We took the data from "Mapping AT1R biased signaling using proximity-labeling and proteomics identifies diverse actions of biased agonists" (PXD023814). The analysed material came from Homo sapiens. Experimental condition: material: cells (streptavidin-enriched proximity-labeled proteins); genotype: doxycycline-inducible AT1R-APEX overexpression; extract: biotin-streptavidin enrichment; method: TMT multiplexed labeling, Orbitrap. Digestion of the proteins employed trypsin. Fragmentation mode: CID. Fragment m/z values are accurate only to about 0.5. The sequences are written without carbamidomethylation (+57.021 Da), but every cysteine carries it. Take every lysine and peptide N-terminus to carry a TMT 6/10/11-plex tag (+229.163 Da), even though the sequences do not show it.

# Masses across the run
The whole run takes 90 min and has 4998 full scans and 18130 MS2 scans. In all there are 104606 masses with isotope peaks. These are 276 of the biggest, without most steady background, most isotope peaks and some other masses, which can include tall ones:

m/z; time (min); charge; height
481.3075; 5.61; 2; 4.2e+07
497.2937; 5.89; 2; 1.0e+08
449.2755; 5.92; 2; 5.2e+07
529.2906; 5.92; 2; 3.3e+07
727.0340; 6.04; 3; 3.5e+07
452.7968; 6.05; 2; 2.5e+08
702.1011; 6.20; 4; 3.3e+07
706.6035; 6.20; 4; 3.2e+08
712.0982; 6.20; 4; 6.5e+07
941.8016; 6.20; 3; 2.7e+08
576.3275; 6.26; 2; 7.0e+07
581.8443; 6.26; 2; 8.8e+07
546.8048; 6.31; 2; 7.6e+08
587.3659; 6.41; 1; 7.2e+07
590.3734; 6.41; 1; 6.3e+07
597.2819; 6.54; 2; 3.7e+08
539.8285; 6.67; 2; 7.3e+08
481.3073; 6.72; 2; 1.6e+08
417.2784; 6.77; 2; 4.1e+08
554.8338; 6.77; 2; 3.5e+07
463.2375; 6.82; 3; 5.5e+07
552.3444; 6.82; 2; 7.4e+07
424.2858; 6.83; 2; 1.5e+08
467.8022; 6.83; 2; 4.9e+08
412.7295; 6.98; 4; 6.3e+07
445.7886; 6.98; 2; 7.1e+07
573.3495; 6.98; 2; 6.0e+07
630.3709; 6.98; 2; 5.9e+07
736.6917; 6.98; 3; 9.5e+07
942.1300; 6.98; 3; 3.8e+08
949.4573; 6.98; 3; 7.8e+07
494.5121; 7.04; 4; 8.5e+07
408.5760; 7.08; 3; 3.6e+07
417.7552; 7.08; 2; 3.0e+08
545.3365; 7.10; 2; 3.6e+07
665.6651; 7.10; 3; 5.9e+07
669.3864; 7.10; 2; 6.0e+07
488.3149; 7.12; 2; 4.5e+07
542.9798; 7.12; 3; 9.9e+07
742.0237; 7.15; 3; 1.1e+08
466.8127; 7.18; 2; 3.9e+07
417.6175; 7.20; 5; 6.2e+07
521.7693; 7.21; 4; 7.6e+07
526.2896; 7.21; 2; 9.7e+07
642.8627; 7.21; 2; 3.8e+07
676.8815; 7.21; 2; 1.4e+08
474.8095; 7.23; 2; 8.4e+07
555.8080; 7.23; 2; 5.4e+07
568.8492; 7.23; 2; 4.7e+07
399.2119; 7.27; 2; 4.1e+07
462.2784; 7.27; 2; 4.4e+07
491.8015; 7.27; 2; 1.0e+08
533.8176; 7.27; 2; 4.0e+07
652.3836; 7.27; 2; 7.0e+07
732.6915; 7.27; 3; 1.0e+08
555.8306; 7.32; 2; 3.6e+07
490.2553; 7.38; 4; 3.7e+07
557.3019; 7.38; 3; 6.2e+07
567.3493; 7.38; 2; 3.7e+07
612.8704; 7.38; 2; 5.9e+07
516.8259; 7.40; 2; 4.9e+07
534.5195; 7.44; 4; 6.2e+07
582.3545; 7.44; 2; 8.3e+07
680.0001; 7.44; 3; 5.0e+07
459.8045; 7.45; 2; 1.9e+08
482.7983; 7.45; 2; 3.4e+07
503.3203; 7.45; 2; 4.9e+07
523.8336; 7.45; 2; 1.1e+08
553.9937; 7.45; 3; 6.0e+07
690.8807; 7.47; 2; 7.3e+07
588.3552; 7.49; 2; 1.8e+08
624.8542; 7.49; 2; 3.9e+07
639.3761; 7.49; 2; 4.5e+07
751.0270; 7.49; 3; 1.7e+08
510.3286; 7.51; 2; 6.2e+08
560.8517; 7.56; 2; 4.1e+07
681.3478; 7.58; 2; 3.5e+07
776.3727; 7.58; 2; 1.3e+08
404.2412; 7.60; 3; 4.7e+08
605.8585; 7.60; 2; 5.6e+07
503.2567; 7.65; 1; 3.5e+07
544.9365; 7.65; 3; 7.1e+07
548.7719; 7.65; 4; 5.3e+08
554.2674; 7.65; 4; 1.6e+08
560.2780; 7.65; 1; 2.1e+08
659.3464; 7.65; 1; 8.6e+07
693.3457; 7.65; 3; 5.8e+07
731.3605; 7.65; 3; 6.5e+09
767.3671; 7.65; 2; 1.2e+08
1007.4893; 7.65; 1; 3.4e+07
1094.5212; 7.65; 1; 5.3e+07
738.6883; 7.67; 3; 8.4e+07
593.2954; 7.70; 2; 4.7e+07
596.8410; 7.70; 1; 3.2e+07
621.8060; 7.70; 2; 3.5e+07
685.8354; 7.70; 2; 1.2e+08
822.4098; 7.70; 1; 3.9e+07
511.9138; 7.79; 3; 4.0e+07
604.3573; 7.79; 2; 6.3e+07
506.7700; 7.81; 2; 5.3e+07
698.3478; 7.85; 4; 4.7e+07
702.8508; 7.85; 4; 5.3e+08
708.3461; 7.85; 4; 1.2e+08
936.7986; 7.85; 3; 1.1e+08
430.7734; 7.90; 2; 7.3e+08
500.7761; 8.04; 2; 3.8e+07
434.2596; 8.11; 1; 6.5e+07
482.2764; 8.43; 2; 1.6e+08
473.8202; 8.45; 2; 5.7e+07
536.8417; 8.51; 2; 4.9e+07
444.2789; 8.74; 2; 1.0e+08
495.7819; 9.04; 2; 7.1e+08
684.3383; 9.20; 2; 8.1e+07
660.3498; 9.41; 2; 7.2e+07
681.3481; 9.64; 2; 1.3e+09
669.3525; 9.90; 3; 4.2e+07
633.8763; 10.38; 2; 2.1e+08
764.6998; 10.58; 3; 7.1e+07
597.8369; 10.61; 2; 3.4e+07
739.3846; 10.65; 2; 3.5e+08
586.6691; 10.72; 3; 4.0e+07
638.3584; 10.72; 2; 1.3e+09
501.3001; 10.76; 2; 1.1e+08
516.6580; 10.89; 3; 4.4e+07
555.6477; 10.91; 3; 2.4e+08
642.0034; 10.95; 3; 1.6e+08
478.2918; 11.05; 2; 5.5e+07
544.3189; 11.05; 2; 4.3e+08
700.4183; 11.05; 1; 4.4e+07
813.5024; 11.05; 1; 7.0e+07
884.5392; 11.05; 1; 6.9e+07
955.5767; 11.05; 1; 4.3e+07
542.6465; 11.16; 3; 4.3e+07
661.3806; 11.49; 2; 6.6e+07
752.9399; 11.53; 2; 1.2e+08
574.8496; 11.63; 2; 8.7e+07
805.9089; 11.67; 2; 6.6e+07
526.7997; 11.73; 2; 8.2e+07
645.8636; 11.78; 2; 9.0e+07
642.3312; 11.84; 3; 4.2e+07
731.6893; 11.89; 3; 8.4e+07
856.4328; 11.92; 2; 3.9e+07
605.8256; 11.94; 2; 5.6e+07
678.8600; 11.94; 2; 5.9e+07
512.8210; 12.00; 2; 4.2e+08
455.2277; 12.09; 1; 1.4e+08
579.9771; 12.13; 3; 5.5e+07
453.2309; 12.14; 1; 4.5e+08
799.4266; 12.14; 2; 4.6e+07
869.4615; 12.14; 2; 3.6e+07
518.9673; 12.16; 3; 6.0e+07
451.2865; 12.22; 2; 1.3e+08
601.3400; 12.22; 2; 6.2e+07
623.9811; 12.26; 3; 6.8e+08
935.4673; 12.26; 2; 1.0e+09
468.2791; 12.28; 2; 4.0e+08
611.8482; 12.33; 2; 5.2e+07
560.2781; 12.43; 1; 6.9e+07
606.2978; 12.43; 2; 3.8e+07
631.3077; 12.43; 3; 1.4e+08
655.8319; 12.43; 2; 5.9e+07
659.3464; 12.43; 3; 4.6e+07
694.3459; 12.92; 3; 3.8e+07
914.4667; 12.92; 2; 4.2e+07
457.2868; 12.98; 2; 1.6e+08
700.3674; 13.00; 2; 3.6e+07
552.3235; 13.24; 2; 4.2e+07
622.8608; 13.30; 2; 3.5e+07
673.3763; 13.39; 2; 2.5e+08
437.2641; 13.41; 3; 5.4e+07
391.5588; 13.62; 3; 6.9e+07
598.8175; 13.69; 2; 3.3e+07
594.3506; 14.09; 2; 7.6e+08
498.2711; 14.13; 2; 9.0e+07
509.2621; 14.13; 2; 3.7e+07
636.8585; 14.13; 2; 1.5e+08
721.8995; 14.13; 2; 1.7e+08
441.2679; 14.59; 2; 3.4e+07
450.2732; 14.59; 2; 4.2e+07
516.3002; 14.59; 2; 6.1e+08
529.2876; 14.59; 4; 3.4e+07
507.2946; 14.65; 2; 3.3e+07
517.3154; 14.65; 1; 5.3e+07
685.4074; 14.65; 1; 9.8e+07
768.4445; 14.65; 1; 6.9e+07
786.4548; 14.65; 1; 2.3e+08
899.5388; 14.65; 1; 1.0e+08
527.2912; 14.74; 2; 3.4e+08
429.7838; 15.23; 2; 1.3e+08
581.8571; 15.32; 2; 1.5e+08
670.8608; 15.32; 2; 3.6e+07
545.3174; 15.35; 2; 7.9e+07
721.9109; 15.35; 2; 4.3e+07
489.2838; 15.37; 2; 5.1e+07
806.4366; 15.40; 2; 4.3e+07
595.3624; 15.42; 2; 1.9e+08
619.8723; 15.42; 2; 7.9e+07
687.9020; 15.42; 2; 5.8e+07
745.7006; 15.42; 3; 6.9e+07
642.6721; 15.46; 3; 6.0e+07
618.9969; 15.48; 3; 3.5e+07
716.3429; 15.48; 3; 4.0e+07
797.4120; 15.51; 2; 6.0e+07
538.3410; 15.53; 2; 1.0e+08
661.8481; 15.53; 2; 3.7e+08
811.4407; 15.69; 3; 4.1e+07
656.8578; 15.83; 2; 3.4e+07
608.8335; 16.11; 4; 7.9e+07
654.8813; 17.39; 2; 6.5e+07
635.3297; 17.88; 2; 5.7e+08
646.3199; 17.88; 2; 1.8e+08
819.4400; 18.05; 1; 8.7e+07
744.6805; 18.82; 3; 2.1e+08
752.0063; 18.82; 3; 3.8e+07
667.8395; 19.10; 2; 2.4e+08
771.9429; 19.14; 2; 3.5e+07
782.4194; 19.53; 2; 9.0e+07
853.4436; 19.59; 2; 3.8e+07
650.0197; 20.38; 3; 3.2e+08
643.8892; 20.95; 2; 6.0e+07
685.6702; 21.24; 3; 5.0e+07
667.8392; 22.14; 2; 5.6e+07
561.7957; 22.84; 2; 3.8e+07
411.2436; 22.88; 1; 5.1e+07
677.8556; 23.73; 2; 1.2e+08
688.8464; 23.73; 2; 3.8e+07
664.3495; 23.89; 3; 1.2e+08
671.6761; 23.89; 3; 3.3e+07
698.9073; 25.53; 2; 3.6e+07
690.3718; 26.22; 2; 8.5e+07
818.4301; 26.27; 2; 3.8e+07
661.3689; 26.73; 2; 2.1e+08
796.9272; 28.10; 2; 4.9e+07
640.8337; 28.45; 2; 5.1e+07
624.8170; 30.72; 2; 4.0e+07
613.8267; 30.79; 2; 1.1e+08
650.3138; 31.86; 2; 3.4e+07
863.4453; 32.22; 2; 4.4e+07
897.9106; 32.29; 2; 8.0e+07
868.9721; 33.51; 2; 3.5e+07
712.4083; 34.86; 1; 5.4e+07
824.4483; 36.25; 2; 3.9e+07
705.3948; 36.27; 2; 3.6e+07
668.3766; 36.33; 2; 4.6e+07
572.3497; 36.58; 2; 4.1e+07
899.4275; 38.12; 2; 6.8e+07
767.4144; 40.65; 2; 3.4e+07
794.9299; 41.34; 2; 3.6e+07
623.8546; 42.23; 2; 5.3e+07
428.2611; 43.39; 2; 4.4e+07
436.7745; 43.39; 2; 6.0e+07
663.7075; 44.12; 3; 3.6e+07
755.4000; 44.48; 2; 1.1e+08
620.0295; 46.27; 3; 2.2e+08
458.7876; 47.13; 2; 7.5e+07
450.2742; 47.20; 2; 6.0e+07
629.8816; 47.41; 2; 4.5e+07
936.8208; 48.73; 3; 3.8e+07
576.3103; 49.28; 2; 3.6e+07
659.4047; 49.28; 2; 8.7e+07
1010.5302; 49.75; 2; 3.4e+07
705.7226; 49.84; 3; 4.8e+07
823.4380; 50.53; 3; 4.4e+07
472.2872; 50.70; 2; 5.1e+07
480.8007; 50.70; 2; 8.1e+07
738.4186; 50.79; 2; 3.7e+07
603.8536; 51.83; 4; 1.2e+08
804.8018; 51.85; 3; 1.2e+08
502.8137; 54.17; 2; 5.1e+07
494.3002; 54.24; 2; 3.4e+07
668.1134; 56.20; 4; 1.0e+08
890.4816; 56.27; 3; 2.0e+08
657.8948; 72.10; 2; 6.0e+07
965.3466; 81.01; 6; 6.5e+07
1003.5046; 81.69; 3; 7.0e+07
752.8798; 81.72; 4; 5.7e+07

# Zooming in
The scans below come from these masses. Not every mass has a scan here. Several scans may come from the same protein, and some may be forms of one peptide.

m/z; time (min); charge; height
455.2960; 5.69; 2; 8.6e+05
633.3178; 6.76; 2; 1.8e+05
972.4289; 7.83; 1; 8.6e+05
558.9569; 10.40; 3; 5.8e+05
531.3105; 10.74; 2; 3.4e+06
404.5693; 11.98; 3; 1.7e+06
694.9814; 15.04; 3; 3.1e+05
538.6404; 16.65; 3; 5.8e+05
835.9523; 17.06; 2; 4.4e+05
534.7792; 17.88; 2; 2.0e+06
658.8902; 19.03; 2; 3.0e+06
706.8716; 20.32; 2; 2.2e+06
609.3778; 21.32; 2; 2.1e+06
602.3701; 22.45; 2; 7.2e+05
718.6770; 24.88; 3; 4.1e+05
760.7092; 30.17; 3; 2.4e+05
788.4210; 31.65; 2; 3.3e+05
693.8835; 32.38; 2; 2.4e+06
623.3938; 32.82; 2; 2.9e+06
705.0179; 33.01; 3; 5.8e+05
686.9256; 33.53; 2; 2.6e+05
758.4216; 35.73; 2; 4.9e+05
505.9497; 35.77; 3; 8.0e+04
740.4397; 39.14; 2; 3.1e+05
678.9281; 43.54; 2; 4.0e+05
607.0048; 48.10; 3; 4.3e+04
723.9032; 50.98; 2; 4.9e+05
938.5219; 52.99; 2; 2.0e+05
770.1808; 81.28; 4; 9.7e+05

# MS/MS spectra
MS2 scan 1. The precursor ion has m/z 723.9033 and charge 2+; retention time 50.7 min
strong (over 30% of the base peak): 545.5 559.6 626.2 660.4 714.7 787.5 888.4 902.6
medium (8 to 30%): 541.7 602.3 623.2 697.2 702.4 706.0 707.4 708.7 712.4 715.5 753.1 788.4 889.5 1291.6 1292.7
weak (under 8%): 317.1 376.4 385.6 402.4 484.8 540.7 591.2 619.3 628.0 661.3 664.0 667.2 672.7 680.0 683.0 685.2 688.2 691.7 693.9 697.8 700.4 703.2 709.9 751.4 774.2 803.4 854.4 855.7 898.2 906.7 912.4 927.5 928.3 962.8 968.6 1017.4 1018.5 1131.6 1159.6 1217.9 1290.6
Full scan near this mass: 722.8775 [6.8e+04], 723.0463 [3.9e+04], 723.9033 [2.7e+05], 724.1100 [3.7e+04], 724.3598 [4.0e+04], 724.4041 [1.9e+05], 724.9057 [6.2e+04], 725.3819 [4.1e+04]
Matched peaks: y5 559.6, y7 +ID 787.5, y8 +D 902.6, b1 +S 317.1, b3 +LD 545.5, b4 +D 660.4, b6 +ID 888.4, b9 +LSA 1159.6, a2 402.4, prec-H2O++ 714.7, b4 13C 661.3, y7 13C 788.4, b6 13C 889.5
Matches:
1. SLDDIDLSALR	secure
Protein: Misshapen-like kinase 1 (MINK1, Q8N4C8)

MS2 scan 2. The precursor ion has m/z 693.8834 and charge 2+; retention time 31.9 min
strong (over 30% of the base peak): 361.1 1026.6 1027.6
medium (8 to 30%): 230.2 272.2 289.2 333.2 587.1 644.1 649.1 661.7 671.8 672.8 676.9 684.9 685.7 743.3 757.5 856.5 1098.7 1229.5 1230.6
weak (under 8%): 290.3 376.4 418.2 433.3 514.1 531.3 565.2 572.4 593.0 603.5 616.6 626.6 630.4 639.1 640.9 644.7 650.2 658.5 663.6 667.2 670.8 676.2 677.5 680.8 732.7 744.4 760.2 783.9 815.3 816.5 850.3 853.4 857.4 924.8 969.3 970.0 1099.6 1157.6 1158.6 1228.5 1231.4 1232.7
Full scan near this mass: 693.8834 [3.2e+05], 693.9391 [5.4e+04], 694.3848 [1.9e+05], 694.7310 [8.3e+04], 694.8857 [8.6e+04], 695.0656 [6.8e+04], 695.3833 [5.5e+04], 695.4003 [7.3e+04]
Matched peaks: y2 +NR 289.2, y3 +E 418.2, y4 +L 531.3, y5 +V 630.4, y6 +L 743.3, y9 +PGE 1026.6, b1 +M 361.1, b4 +PGE 644.1, b5 +L 757.5, b6 +V 856.5, b8 +LE 1098.7, y2-NH3 272.2, a1 333.2, prec-H2O++ 684.9, y6 13C 744.4, b6 13C 857.4, y9 13C 1027.6, b8 13C 1099.6
Matches:
1. MPGELVLENR	secure
Protein: La-related protein 4 (LARP4, Q71RC2)

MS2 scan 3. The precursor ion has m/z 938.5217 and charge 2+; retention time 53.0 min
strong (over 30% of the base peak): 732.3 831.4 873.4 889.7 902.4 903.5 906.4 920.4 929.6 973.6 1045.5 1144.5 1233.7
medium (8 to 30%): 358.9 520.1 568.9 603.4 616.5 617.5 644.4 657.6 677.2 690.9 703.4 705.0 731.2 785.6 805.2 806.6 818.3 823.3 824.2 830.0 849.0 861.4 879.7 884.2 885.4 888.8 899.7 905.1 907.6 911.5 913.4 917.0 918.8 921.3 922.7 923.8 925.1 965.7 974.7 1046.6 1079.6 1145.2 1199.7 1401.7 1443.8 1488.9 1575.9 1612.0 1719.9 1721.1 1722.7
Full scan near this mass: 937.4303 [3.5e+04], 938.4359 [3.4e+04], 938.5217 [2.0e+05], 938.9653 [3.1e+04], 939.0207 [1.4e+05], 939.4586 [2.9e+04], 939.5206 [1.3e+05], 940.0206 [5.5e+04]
Matched peaks: y5 677.2, y6 +E 806.6, y7 +P 903.5, y9 +AA 1045.5, y10 +V 1144.5, y12 +QE 1401.7, y13 +S 1488.9, y14 +S 1575.9, b4 603.4, b5 +E 732.3, b6 +V 831.4, b7 +A 902.4, b8 +A 973.6, b10 +PE 1199.7, prec-H2O++ 929.6, y9 13C 1046.6
Matches:
1. ASSQEVAAPELLYLR	secure
Protein: Centrosomal protein of 89 kDa (CEP89, Q96ST8)

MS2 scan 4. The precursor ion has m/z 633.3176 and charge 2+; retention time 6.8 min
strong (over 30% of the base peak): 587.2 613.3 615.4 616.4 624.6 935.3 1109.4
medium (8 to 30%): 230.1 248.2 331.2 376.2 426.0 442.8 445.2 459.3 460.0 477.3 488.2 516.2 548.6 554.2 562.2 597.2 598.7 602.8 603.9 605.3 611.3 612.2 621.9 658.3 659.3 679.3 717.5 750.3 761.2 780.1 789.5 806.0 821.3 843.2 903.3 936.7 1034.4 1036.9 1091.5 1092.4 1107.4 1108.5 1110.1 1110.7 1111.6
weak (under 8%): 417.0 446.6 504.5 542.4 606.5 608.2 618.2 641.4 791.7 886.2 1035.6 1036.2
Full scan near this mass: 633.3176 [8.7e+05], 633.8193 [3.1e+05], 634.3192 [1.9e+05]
Matched peaks: y4 477.3, y5 +M 608.2, y6 +A 679.3, y7 +A 750.3, y8 +A 821.3, y9 +N 935.3, b1 +T 331.2, b2 +N 445.2, b3 +A 516.2, b4 +A 587.2, b5 +A 658.3, b6 +M 789.5, b7 +N 903.3, b8 +M 1034.4, b9 +G 1091.5, b5-NH3 641.4, b7-NH3 886.2, a3 488.2, prec-H2O++ 624.6, b5 13C 659.3, b8 13C 1035.6, b9 13C 1092.4
Matches:
1. TNAAAMNMGR	secure
Protein: La-related protein 4 (LARP4, Q71RC2)

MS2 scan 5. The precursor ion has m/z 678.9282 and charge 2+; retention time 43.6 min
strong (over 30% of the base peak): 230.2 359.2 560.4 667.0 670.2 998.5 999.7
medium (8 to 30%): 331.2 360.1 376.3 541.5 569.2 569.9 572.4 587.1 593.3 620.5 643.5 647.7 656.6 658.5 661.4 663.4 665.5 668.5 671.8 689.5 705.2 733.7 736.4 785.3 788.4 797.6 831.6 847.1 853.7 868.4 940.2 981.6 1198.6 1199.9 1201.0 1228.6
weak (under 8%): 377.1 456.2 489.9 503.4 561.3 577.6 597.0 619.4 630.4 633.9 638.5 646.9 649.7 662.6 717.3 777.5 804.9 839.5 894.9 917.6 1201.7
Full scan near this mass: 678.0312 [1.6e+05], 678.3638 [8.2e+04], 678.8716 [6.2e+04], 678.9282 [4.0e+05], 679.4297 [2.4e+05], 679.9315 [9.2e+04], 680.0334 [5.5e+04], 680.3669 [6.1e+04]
Matched peaks: y1 +K 376.3, y3 +AL 560.4, y4 +E 689.5, y5 +V 788.4, y7 +PL 998.5, b1 +E 359.2, b2 +P 456.2, b3 +L 569.2, b4 +V 668.5, b5 +E 797.6, b6 +A 868.4, b7 +L 981.6, a1 331.2, a3 541.5, prec-H2O++ 670.2, b1 13C 360.1, y1 13C 377.1, y3 13C 561.3, y7 13C 999.7
Matches:
1. EPLVEALK	secure
Protein: Testis-expressed protein 2 (TEX2, Q8IWB9)

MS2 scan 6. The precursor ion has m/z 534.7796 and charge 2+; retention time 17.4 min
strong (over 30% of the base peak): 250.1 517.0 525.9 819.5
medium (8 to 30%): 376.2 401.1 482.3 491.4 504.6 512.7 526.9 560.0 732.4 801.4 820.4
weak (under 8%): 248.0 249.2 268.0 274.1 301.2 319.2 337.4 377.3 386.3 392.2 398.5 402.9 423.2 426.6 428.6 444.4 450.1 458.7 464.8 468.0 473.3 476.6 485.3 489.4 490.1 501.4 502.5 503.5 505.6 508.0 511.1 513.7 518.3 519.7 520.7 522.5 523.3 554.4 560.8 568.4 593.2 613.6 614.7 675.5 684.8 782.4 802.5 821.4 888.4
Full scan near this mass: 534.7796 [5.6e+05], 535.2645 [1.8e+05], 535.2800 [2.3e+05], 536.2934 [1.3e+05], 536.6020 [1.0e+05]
Matched peaks: no ion series assigned
Matches: none found

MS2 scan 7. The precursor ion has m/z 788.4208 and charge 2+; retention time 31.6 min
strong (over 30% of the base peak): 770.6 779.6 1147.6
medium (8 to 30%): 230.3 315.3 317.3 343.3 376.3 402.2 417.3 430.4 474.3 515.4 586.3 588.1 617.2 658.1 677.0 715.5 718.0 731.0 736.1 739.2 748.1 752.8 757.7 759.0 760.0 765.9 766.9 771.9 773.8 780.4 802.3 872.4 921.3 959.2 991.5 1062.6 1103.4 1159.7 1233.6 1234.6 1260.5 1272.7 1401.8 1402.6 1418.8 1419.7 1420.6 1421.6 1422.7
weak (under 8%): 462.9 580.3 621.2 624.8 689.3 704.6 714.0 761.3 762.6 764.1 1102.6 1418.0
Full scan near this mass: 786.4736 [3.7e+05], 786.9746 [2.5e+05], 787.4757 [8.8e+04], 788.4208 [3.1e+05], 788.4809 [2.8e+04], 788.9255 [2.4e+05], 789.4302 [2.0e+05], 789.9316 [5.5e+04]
Matched peaks: y3 +IER 417.3, y5 +AE 617.2, y10 1102.6, y11 +M 1233.6, b1 +I 343.3, b2 +M 474.3, b6 872.4, b9 +SAE 1159.7, b10 +I 1272.7, b11 +E 1401.8, a1 315.3, prec-H2O++ 779.6, y11 13C 1234.6
Matches:
1. IMNGNLSAEIER	secure
Protein: Apoptosis-stimulating of p53 protein 1 (PPP1R13B, Q96KQ4)

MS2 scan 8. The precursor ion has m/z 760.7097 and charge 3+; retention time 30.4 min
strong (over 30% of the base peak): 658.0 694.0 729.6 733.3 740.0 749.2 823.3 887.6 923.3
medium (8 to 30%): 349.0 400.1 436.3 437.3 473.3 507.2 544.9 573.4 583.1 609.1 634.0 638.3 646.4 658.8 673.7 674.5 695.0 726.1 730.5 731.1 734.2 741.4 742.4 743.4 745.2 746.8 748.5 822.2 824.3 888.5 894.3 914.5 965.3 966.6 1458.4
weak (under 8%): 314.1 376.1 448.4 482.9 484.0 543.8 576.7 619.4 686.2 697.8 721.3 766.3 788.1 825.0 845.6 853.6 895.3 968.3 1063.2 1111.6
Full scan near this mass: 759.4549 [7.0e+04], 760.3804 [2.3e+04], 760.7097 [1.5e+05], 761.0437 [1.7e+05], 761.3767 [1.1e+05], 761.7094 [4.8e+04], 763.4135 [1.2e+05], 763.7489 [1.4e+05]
Matched peaks: y3 +SSR 349.0, y4 +S 436.3, y5 +A 507.2, y6 +M 638.3, y7 +Q 766.3, y8 +G 823.3, y9 +A 894.3, y10 +A 965.3, y14++ 726.1, b4 646.4, b5 +S 733.3, b10++ 658.0, b11++ +A 694.0, b12++ +A 729.6, b14++ +GQ 822.2, b15++ +M 887.6, b16++ +A 923.3, b17++ +S 966.6, b13-H2O++ or y7-NH3 749.2, y4 13C 437.3, b5 13C 734.2, y8 13C 824.3, y9 13C 895.3
Matches:
1. AMTLSPQEEVAAGQMASSSR	secure
Protein: Transforming acidic coiled-coil-containing protein 3 (TACC3, Q9Y6A5)

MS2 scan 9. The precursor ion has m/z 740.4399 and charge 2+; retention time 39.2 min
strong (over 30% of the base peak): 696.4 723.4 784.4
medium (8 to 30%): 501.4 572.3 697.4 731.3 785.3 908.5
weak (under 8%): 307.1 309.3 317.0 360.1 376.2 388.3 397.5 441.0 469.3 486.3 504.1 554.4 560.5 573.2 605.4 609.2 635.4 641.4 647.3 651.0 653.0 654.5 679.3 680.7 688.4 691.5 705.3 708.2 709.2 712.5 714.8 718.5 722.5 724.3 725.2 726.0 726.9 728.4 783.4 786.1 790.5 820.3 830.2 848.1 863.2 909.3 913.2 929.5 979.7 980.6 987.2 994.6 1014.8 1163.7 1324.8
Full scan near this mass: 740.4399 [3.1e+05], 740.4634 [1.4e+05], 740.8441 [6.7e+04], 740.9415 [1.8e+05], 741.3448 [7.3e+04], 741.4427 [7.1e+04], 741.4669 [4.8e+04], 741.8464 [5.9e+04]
Matched peaks: y4 486.3, y6 +PI 696.4, y8 +PD 908.5, y9 +A 979.7, y11 +AI 1163.7, b2 +SA 388.3, b3 +I 501.4, b4 +A 572.3, b6 +PD 784.4, b8 +PI 994.6, y4-NH3 469.3, y6-NH3 679.3, b4-H2O 554.4, a5 641.4, prec-H2O++ 731.3, b4 13C 573.2, y6 13C 697.4, b6 13C 785.3, y8 13C 909.3, y9 13C 980.6
Matches:
1. SAIAPDPIPLTR	secure
Protein: Serine/threonine-protein kinase WNK3 (WNK3, Q9BYP7)

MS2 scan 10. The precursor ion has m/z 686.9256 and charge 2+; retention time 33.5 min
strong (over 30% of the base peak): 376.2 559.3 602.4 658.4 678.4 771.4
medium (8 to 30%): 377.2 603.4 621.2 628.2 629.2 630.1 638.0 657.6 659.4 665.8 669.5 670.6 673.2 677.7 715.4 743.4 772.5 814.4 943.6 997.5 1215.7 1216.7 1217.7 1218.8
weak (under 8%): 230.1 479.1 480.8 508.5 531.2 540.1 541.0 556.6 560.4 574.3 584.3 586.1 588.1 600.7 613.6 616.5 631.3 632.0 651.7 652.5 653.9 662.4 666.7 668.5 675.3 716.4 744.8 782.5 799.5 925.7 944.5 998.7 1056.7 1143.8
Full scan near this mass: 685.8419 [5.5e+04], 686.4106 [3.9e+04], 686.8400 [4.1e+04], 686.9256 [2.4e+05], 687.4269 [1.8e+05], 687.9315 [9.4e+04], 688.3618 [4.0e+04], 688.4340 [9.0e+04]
Matched peaks: y1 +K 376.2, y3 +PE 602.4, y4 +I 715.4, y5 +V 814.4, y6 +E 943.6, y7 +L 1056.7, b3 +SLE 559.3, b4 +V 658.4, b5 +I 771.4, b7 +PE 997.5, y3-H2O 584.3, a5 743.4, y1 13C 377.2, b3 13C 560.4, y3 13C 603.4, b4 13C 659.4, y4 13C 716.4, b5 13C 772.5, y6 13C 944.5
Matches:
1. SLEVIPEK	secure
Protein: Inactive phospholipase C-like protein 2 (PLCL2, Q9UPR0)

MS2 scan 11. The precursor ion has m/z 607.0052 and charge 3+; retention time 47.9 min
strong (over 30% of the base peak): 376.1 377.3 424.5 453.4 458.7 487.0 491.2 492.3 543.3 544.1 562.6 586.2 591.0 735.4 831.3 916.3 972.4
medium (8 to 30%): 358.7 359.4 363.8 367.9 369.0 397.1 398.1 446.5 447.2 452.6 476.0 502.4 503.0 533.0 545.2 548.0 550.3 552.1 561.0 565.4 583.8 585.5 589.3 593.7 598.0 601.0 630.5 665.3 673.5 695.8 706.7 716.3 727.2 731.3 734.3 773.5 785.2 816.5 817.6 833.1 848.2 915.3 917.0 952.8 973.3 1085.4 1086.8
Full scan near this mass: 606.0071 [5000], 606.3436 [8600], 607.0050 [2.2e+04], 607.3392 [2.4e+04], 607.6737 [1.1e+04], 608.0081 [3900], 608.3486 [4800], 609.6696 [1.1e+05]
Matched peaks: y1 +K 376.1, y2 +D 491.2, y4 +QD 734.3, y6++ +GL 452.6, y7++ +V 502.4, y8++ +V 552.1, b5 816.5, b6++ +V 458.7, b7 +G 972.4, b7++ 487.0, b8++ +L 543.3, y4-H2O 716.3, b7 13C 973.3
Matches:
1. VIDCVVGLQDDK	secure
Protein: WASP homolog-associated protein with actin, membranes and microtubules (WHAMM, Q8TF30)

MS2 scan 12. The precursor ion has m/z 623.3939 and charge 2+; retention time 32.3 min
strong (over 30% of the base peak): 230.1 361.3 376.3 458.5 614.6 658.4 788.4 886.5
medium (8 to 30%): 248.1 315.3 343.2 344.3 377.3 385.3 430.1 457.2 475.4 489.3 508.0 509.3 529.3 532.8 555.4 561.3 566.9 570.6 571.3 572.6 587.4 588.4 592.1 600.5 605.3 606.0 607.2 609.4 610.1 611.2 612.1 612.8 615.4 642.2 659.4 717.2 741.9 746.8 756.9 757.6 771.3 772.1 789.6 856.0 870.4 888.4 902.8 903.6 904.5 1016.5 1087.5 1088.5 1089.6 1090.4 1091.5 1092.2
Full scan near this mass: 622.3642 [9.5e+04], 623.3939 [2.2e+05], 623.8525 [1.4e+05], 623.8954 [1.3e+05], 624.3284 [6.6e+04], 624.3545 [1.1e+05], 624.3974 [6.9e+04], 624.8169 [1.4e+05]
Matched peaks: y1 +K 376.3, y2 +V 475.4, y3 +L 588.4, y5 +AE 788.4, y6 +D 903.6, b1 +L 343.2, b2 +D 458.5, b3 +A 529.3, b4 +E 658.4, b6 +LV 870.4, y6-NH3 886.5, a1 315.3, prec-H2O++ 614.6, y1 13C 377.3, b4 13C 659.4, y5 13C 789.6
Matches:
1. LDAELVK	probable

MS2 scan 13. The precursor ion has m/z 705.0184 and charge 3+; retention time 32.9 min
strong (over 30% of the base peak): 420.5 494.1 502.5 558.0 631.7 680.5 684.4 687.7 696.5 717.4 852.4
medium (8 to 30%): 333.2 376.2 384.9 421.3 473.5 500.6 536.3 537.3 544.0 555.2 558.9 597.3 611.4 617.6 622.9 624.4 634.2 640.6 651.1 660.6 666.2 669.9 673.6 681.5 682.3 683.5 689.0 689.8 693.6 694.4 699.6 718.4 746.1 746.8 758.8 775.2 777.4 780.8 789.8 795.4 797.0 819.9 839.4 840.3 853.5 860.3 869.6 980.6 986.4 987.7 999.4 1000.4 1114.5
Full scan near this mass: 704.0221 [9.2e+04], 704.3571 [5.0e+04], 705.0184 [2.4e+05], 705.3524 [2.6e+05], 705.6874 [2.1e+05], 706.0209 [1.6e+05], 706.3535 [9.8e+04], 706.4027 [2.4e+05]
Matched peaks: y1 +K 376.2, y2 +C 536.3, y4 +GS 680.5, y5 +D 795.4, y6 +G 852.4, y7 +F 999.4, y11++ 758.8, b3 +ETH 597.3, b5 +LE 839.4, b5++ 420.5, b6 +F 986.4, b6++ 494.1, b7 +Q 1114.5, b7++ 558.0, b8++ +F 631.7, b10++ +GD 717.4, b11++ +G 746.1, y5-H2O 777.4, b13++ or y13-NH3++ 869.6, y2 13C 537.3, y4 13C 681.5, y6 13C 853.5
Matches:
1. ETHLEFQFGDGSCK	secure
Protein: Centrosomal protein of 152 kDa (CEP152, O94986)

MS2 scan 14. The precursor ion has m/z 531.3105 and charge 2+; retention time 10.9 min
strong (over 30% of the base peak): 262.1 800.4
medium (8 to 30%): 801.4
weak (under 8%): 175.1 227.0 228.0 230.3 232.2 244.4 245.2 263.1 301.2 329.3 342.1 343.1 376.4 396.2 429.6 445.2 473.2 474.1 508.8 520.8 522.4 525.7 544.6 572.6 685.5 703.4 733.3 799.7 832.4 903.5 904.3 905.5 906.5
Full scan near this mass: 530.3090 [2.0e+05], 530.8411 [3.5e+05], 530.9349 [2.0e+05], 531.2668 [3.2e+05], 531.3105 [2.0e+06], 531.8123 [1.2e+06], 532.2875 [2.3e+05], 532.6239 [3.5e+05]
Matched peaks: y1 +R 175.1, y2 +S 262.1, y7 733.3, b1 +V 329.3, b5 685.5, b6 +D 800.4, prec-H2O++ 522.4, b6 13C 801.4
Matches:
1. VGSVLDSR	secure
Protein: DmX-like protein 2 (DMXL2, Q8TDJ6)

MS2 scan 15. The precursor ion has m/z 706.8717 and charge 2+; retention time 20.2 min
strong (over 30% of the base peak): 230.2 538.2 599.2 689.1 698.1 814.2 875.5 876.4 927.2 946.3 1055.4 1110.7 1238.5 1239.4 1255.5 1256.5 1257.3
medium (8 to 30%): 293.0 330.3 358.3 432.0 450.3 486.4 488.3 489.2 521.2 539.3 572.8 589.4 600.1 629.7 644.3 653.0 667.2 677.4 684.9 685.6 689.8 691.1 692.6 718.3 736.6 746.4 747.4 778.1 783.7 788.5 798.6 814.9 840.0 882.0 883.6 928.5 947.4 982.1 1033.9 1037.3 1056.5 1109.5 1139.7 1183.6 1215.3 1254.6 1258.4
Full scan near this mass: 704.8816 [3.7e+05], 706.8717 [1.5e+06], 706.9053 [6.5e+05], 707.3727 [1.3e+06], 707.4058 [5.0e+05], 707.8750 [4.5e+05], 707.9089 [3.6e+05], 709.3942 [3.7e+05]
Matched peaks: y4 538.2, y5 +E 667.2, y6 +F 814.2, y7 +L 927.2, y8 +Q 1055.4, b1 +Q 358.3, b2 +Q 486.4, b3 +L 599.2, b4 +F 746.4, b5 +E 875.5, b6 +A 946.3, b7 +Y 1109.5, b8 +E 1238.5, y4-NH3 521.2, a1 330.3, prec-H2O++ 698.1, y4 13C 539.3, b3 13C 600.1, b5 13C 876.4, b6 13C 947.4, y8 13C 1056.5
Matches:
1. QQLFEAYER	secure
Protein: Centrosomal protein of 152 kDa (CEP152, O94986)

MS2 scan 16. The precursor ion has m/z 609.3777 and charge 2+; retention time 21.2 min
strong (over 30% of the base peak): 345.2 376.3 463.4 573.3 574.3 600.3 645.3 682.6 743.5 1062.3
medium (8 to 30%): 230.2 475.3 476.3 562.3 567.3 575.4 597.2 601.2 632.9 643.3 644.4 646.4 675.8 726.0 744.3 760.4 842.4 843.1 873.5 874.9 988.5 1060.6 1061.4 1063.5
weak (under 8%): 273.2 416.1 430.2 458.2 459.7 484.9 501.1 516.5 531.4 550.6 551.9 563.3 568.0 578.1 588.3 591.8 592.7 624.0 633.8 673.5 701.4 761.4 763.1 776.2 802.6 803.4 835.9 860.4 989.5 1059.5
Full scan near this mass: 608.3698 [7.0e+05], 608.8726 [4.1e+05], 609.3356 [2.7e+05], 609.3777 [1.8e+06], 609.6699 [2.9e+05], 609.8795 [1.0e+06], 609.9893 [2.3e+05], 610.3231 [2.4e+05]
Matched peaks: y1 +K 376.3, y2 +V 475.3, y4 +AV 645.3, y5 +D 760.4, y6 +L 873.5, b1 +D 345.2, b3 +LD 573.3, b4 +A 644.4, b5 +V 743.5, b6 +V 842.4, a2 430.2, prec-H2O++ 600.3, y2 13C 476.3, y4 13C 646.4, b5 13C 744.3, y5 13C 761.4
Matches:
1. DLDAVVK	secure
Protein: Transforming acidic coiled-coil-containing protein 3 (TACC3, Q9Y6A5)

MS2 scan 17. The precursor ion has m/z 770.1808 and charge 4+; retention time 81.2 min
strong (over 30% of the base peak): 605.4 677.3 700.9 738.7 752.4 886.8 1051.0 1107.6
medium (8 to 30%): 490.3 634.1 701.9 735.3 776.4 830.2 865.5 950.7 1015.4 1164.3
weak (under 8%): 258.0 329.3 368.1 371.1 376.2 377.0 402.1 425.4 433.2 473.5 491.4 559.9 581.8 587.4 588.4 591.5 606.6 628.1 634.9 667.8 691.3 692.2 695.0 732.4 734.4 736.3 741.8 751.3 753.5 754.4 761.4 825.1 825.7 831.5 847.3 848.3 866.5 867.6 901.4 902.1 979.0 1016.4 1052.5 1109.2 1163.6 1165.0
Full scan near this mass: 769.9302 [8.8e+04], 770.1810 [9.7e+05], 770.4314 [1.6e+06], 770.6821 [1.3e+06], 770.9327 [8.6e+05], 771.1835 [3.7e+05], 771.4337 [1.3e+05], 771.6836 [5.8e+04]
Matched peaks: y1 +K 376.2, y2 +N 490.3, y3 +D 605.4, y4 +F 752.4, y5 +I 865.5, y5++ 433.2, b12++ 830.2, b13++ +I 886.8, b14++ +Q 950.7, b15++ +E 1015.4, b16++ +A 1051.0, b18++ +LI 1163.6, y3-H2O 587.4, y3-NH3 588.4, y4-H2O 734.4, y4-NH3 735.3, y2 13C 491.4, y4-NH3 13C 736.3, y4 13C 753.5, y5 13C 866.5
Matches:
1. PNLDLLEQQHQLIQEALIFDNK	probable
Protein: Alpha-actinin-4 (ACTN4, O43707)

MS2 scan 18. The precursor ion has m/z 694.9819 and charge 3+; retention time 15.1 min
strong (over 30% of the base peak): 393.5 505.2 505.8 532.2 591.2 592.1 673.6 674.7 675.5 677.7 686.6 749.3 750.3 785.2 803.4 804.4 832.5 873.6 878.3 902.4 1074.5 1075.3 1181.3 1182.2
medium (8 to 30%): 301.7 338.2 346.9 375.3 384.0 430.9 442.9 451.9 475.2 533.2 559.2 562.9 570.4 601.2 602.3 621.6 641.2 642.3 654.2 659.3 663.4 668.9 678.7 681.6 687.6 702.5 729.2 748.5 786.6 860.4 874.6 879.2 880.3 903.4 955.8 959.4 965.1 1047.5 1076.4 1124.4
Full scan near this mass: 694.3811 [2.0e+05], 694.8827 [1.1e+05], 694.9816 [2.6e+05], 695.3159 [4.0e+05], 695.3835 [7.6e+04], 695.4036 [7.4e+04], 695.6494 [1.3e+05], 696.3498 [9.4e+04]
Matched peaks: y2 +YR 338.2, y3 +H 475.2, y4 +G 532.2, y6 +GC 749.3, y6++ 375.3, y7 +E 878.3, y8++ +M 505.2, y9 +D 1124.4, y9++ 562.9, y10 +G 1181.3, y10++ 591.2, y11++ +V 641.2, b3 +QGW 601.2, b5 +TT 803.4, b6 +V 902.4, b7 +G 959.4, b8 +D 1074.5, b14++ 873.6, y4 13C 533.2, y6 13C 750.3, y7 13C 879.2, b6 13C 903.4, b8 13C 1075.3
Matches:
1. QGWTTVGDMEGCGHYR	secure
Protein: Misshapen-like kinase 1 (MINK1, Q8N4C8)

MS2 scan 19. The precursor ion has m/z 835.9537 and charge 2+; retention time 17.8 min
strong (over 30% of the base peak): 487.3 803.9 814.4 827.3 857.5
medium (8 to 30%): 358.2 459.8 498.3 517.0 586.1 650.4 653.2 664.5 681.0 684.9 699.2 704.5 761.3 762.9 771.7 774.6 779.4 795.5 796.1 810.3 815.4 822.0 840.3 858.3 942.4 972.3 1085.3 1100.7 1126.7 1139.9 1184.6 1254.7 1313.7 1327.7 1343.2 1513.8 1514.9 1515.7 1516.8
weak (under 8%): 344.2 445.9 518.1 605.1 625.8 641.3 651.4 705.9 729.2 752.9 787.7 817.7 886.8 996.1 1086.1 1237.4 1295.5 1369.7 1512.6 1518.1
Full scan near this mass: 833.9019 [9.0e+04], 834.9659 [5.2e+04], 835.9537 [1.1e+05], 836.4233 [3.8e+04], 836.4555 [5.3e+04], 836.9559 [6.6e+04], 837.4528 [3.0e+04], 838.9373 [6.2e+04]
Matched peaks: y6 729.2, y7 +Q 857.5, y8 +D 972.3, y9 +L 1085.3, y10 +V 1184.6, y11 +E 1313.7, b1 +Q 358.2, b2 +E 487.3, b3 +V 586.1, b4 +L 699.2, b5 +D 814.4, b6 +Q 942.4, b8 +AL 1126.7, b9 +Q 1254.7, y5-NH3 641.3, y11-H2O 1295.5, prec-H2O++ 827.3, b5 13C 815.4, y7 13C 858.3
Matches:
1. QEVLDQALQQNR	secure
Protein: Centrosomal protein of 89 kDa (CEP89, Q96ST8)

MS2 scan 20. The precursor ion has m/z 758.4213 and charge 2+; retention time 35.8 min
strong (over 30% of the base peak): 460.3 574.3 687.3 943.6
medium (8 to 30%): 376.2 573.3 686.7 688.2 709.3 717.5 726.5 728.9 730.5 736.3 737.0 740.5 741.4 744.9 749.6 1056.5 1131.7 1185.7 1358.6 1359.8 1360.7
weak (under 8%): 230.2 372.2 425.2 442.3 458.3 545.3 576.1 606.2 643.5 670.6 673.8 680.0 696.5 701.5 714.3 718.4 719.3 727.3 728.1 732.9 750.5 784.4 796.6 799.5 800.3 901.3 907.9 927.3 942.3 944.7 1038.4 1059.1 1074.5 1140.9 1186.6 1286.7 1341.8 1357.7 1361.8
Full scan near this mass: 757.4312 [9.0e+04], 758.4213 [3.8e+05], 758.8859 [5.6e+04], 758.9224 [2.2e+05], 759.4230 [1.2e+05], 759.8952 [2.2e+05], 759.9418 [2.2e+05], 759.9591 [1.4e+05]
Matched peaks: y6 717.5, y8 +PE 943.6, y9 +I 1056.5, y10 +E 1185.7, b2 +TE 460.3, b3 +I 573.3, b4 +P 670.6, b5 +E 799.5, b7 +QF 1074.5, b8 +G 1131.7, b10 +PI 1341.8, y4-NH3 425.2, a3 545.3, prec-H2O++ 749.6, y6 13C 718.4, y8 13C 944.7, y10 13C 1186.6
Matches:
1. TEIPEQFGPIR	secure
Protein: Echinoderm microtubule-associated protein-like 1 (EML1, O00423)

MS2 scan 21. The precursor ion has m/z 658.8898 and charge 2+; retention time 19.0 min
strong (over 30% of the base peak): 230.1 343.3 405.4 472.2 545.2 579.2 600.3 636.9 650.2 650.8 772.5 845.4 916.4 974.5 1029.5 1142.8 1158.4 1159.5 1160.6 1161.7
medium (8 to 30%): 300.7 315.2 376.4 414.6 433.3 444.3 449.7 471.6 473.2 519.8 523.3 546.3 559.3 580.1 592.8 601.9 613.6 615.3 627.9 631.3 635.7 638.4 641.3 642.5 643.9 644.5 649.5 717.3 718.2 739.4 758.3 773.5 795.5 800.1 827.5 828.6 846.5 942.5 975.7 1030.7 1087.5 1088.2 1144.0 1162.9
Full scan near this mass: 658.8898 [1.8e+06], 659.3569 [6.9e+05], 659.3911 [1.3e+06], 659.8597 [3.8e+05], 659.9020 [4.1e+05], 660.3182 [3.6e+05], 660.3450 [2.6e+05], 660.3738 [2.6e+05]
Matched peaks: y5 559.3, y7 +GT 717.3, y8 +Q 845.4, y9 +E 974.5, b1 +L 343.3, b3 +EQ 600.3, b5 +GT 758.3, b7 +SA 916.4, b8 +L 1029.5, a1 315.2, a2 444.3, y4 or b2 472.2, b6-H2O or y8-H2O 827.5, prec-H2O++ 650.2, y7 13C 718.2, y8 13C 846.5, y9 13C 975.7, b8 13C 1030.7
Matches:
1. LEQGTSALIR	secure
Protein: MAP7 domain-containing protein 3 (MAP7D3, Q8IWC1)

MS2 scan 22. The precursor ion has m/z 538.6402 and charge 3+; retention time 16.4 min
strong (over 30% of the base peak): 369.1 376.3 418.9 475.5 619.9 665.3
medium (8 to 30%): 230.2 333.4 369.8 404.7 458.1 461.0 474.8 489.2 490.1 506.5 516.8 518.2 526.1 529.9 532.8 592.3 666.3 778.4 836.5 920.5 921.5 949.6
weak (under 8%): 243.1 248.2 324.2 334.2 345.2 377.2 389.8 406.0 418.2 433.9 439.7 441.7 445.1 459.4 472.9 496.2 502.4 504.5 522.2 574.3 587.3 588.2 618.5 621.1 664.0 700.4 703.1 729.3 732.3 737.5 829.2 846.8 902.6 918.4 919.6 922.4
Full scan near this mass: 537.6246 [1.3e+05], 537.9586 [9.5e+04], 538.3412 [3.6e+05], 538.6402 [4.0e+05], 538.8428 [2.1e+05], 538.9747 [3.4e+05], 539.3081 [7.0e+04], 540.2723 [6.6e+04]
Matched peaks: y1 +K 376.3, y3 +EC 665.3, y4 +L 778.4, y6++ +AV 474.8, b2 +EH 496.2, b5 +GIA 737.5, b5++ 369.1, b6 +V 836.5, b6++ 418.9, b7 +L 949.6, b7++ 475.5, b9++ +EC 619.9, y2-H2O 518.2, prec-H2O+++ 532.8, y1 13C 377.2
Matches:
1. EHGIAVLECK	secure
Protein: Obscurin-like protein 1 (OBSL1, O75147)

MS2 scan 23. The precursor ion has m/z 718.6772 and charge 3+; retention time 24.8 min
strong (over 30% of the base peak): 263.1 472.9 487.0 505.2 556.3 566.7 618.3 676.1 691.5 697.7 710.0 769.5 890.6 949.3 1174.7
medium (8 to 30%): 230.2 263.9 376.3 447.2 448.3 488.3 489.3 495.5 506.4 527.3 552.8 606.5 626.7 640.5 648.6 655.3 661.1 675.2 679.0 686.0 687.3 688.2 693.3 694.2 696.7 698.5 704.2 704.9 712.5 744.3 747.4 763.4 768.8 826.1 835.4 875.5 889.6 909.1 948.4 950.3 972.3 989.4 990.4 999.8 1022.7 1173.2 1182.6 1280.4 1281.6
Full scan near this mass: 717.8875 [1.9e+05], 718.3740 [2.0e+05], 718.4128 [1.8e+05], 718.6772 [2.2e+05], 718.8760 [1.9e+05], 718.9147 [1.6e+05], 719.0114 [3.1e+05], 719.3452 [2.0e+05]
Matched peaks: y1 +K 376.3, y2 +E 505.2, y4 +EL 747.4, y5 +Q 875.5, y6 +F 1022.7, y7 +C 1182.6, b5 835.4, b6 +H 972.3, b6++ 487.0, b7++ +C 566.7, b8++ +F 640.5, b9++ +Q 704.2, y2-NH3 488.3, b3 or y3 618.3, b10++ or y10++ 768.8, y2 13C 506.4
Matches:
1. DLCCGHCFQELEK	secure
Protein: Centrosomal protein of 152 kDa (CEP152, O94986)

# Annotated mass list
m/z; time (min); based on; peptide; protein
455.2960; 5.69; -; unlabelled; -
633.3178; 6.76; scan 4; TNAAAMNMGR; LARP4
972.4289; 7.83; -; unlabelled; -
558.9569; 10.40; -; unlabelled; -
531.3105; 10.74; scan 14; VGSVLDSR; DMXL2
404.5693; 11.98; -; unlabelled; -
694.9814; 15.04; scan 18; QGWTTVGDMEGCGHYR; MINK1
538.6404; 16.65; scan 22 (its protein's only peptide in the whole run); EHGIAVLECK; OBSL1 (rests on one peptide)
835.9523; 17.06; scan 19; QEVLDQALQQNR; CEP89
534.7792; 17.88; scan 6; unlabelled; -
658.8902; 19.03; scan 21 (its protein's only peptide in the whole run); LEQGTSALIR; MAP7D3 (rests on one peptide)
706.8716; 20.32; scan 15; QQLFEAYER; CEP152
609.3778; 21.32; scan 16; DLDAVVK; TACC3
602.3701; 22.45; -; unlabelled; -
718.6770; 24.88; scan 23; DLCCGHCFQELEK; CEP152
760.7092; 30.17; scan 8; AMTLSPQEEVAAGQMASSSR; TACC3
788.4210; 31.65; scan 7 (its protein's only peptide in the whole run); IMNGNLSAEIER; PPP1R13B (rests on one peptide)
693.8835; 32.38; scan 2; MPGELVLENR; LARP4
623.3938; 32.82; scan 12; LDAELVK; -
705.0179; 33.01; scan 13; ETHLEFQFGDGSCK; CEP152
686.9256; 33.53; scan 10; SLEVIPEK; PLCL2
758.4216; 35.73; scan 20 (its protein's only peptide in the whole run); TEIPEQFGPIR; EML1 (rests on one peptide)
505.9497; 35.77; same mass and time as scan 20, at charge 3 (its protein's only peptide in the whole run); TEIPEQFGPIR; EML1 (rests on one peptide)
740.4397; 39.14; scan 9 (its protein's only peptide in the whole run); SAIAPDPIPLTR; WNK3 (rests on one peptide)
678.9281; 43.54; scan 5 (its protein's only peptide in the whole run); EPLVEALK; TEX2 (rests on one peptide)
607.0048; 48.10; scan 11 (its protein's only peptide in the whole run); VIDCVVGLQDDK; WHAMM (rests on one peptide)
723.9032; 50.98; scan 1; SLDDIDLSALR; MINK1
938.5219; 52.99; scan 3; ASSQEVAAPELLYLR; CEP89
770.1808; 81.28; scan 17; PNLDLLEQQHQLIQEALIFDNK; ACTN4

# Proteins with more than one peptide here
- Scans 1 and 18: 2 peptides of Misshapen-like kinase 1 (MINK1, Q8N4C8). These scans cover residues 9-19 and 1105-1120 of its 1332 residues.
- Scans 2 and 4: 2 peptides of La-related protein 4 (LARP4, Q71RC2). These scans cover residues 359-368 and 494-503 of its 724 residues.
- Scans 3 and 19: 2 peptides of Centrosomal protein of 89 kDa (CEP89, Q96ST8). These scans cover residues 291-305 and 701-712 of its 783 residues.
- Scans 8 and 16: 2 peptides of Transforming acidic coiled-coil-containing protein 3 (TACC3, Q9Y6A5). These scans cover residues 313-332 and 643-649 of its 838 residues.
- Scans 13, 15 and 23: 3 peptides of Centrosomal protein of 152 kDa (CEP152, O94986). These scans cover residues 702-710, 1165-1177 and 1438-1451 of its 1710 residues.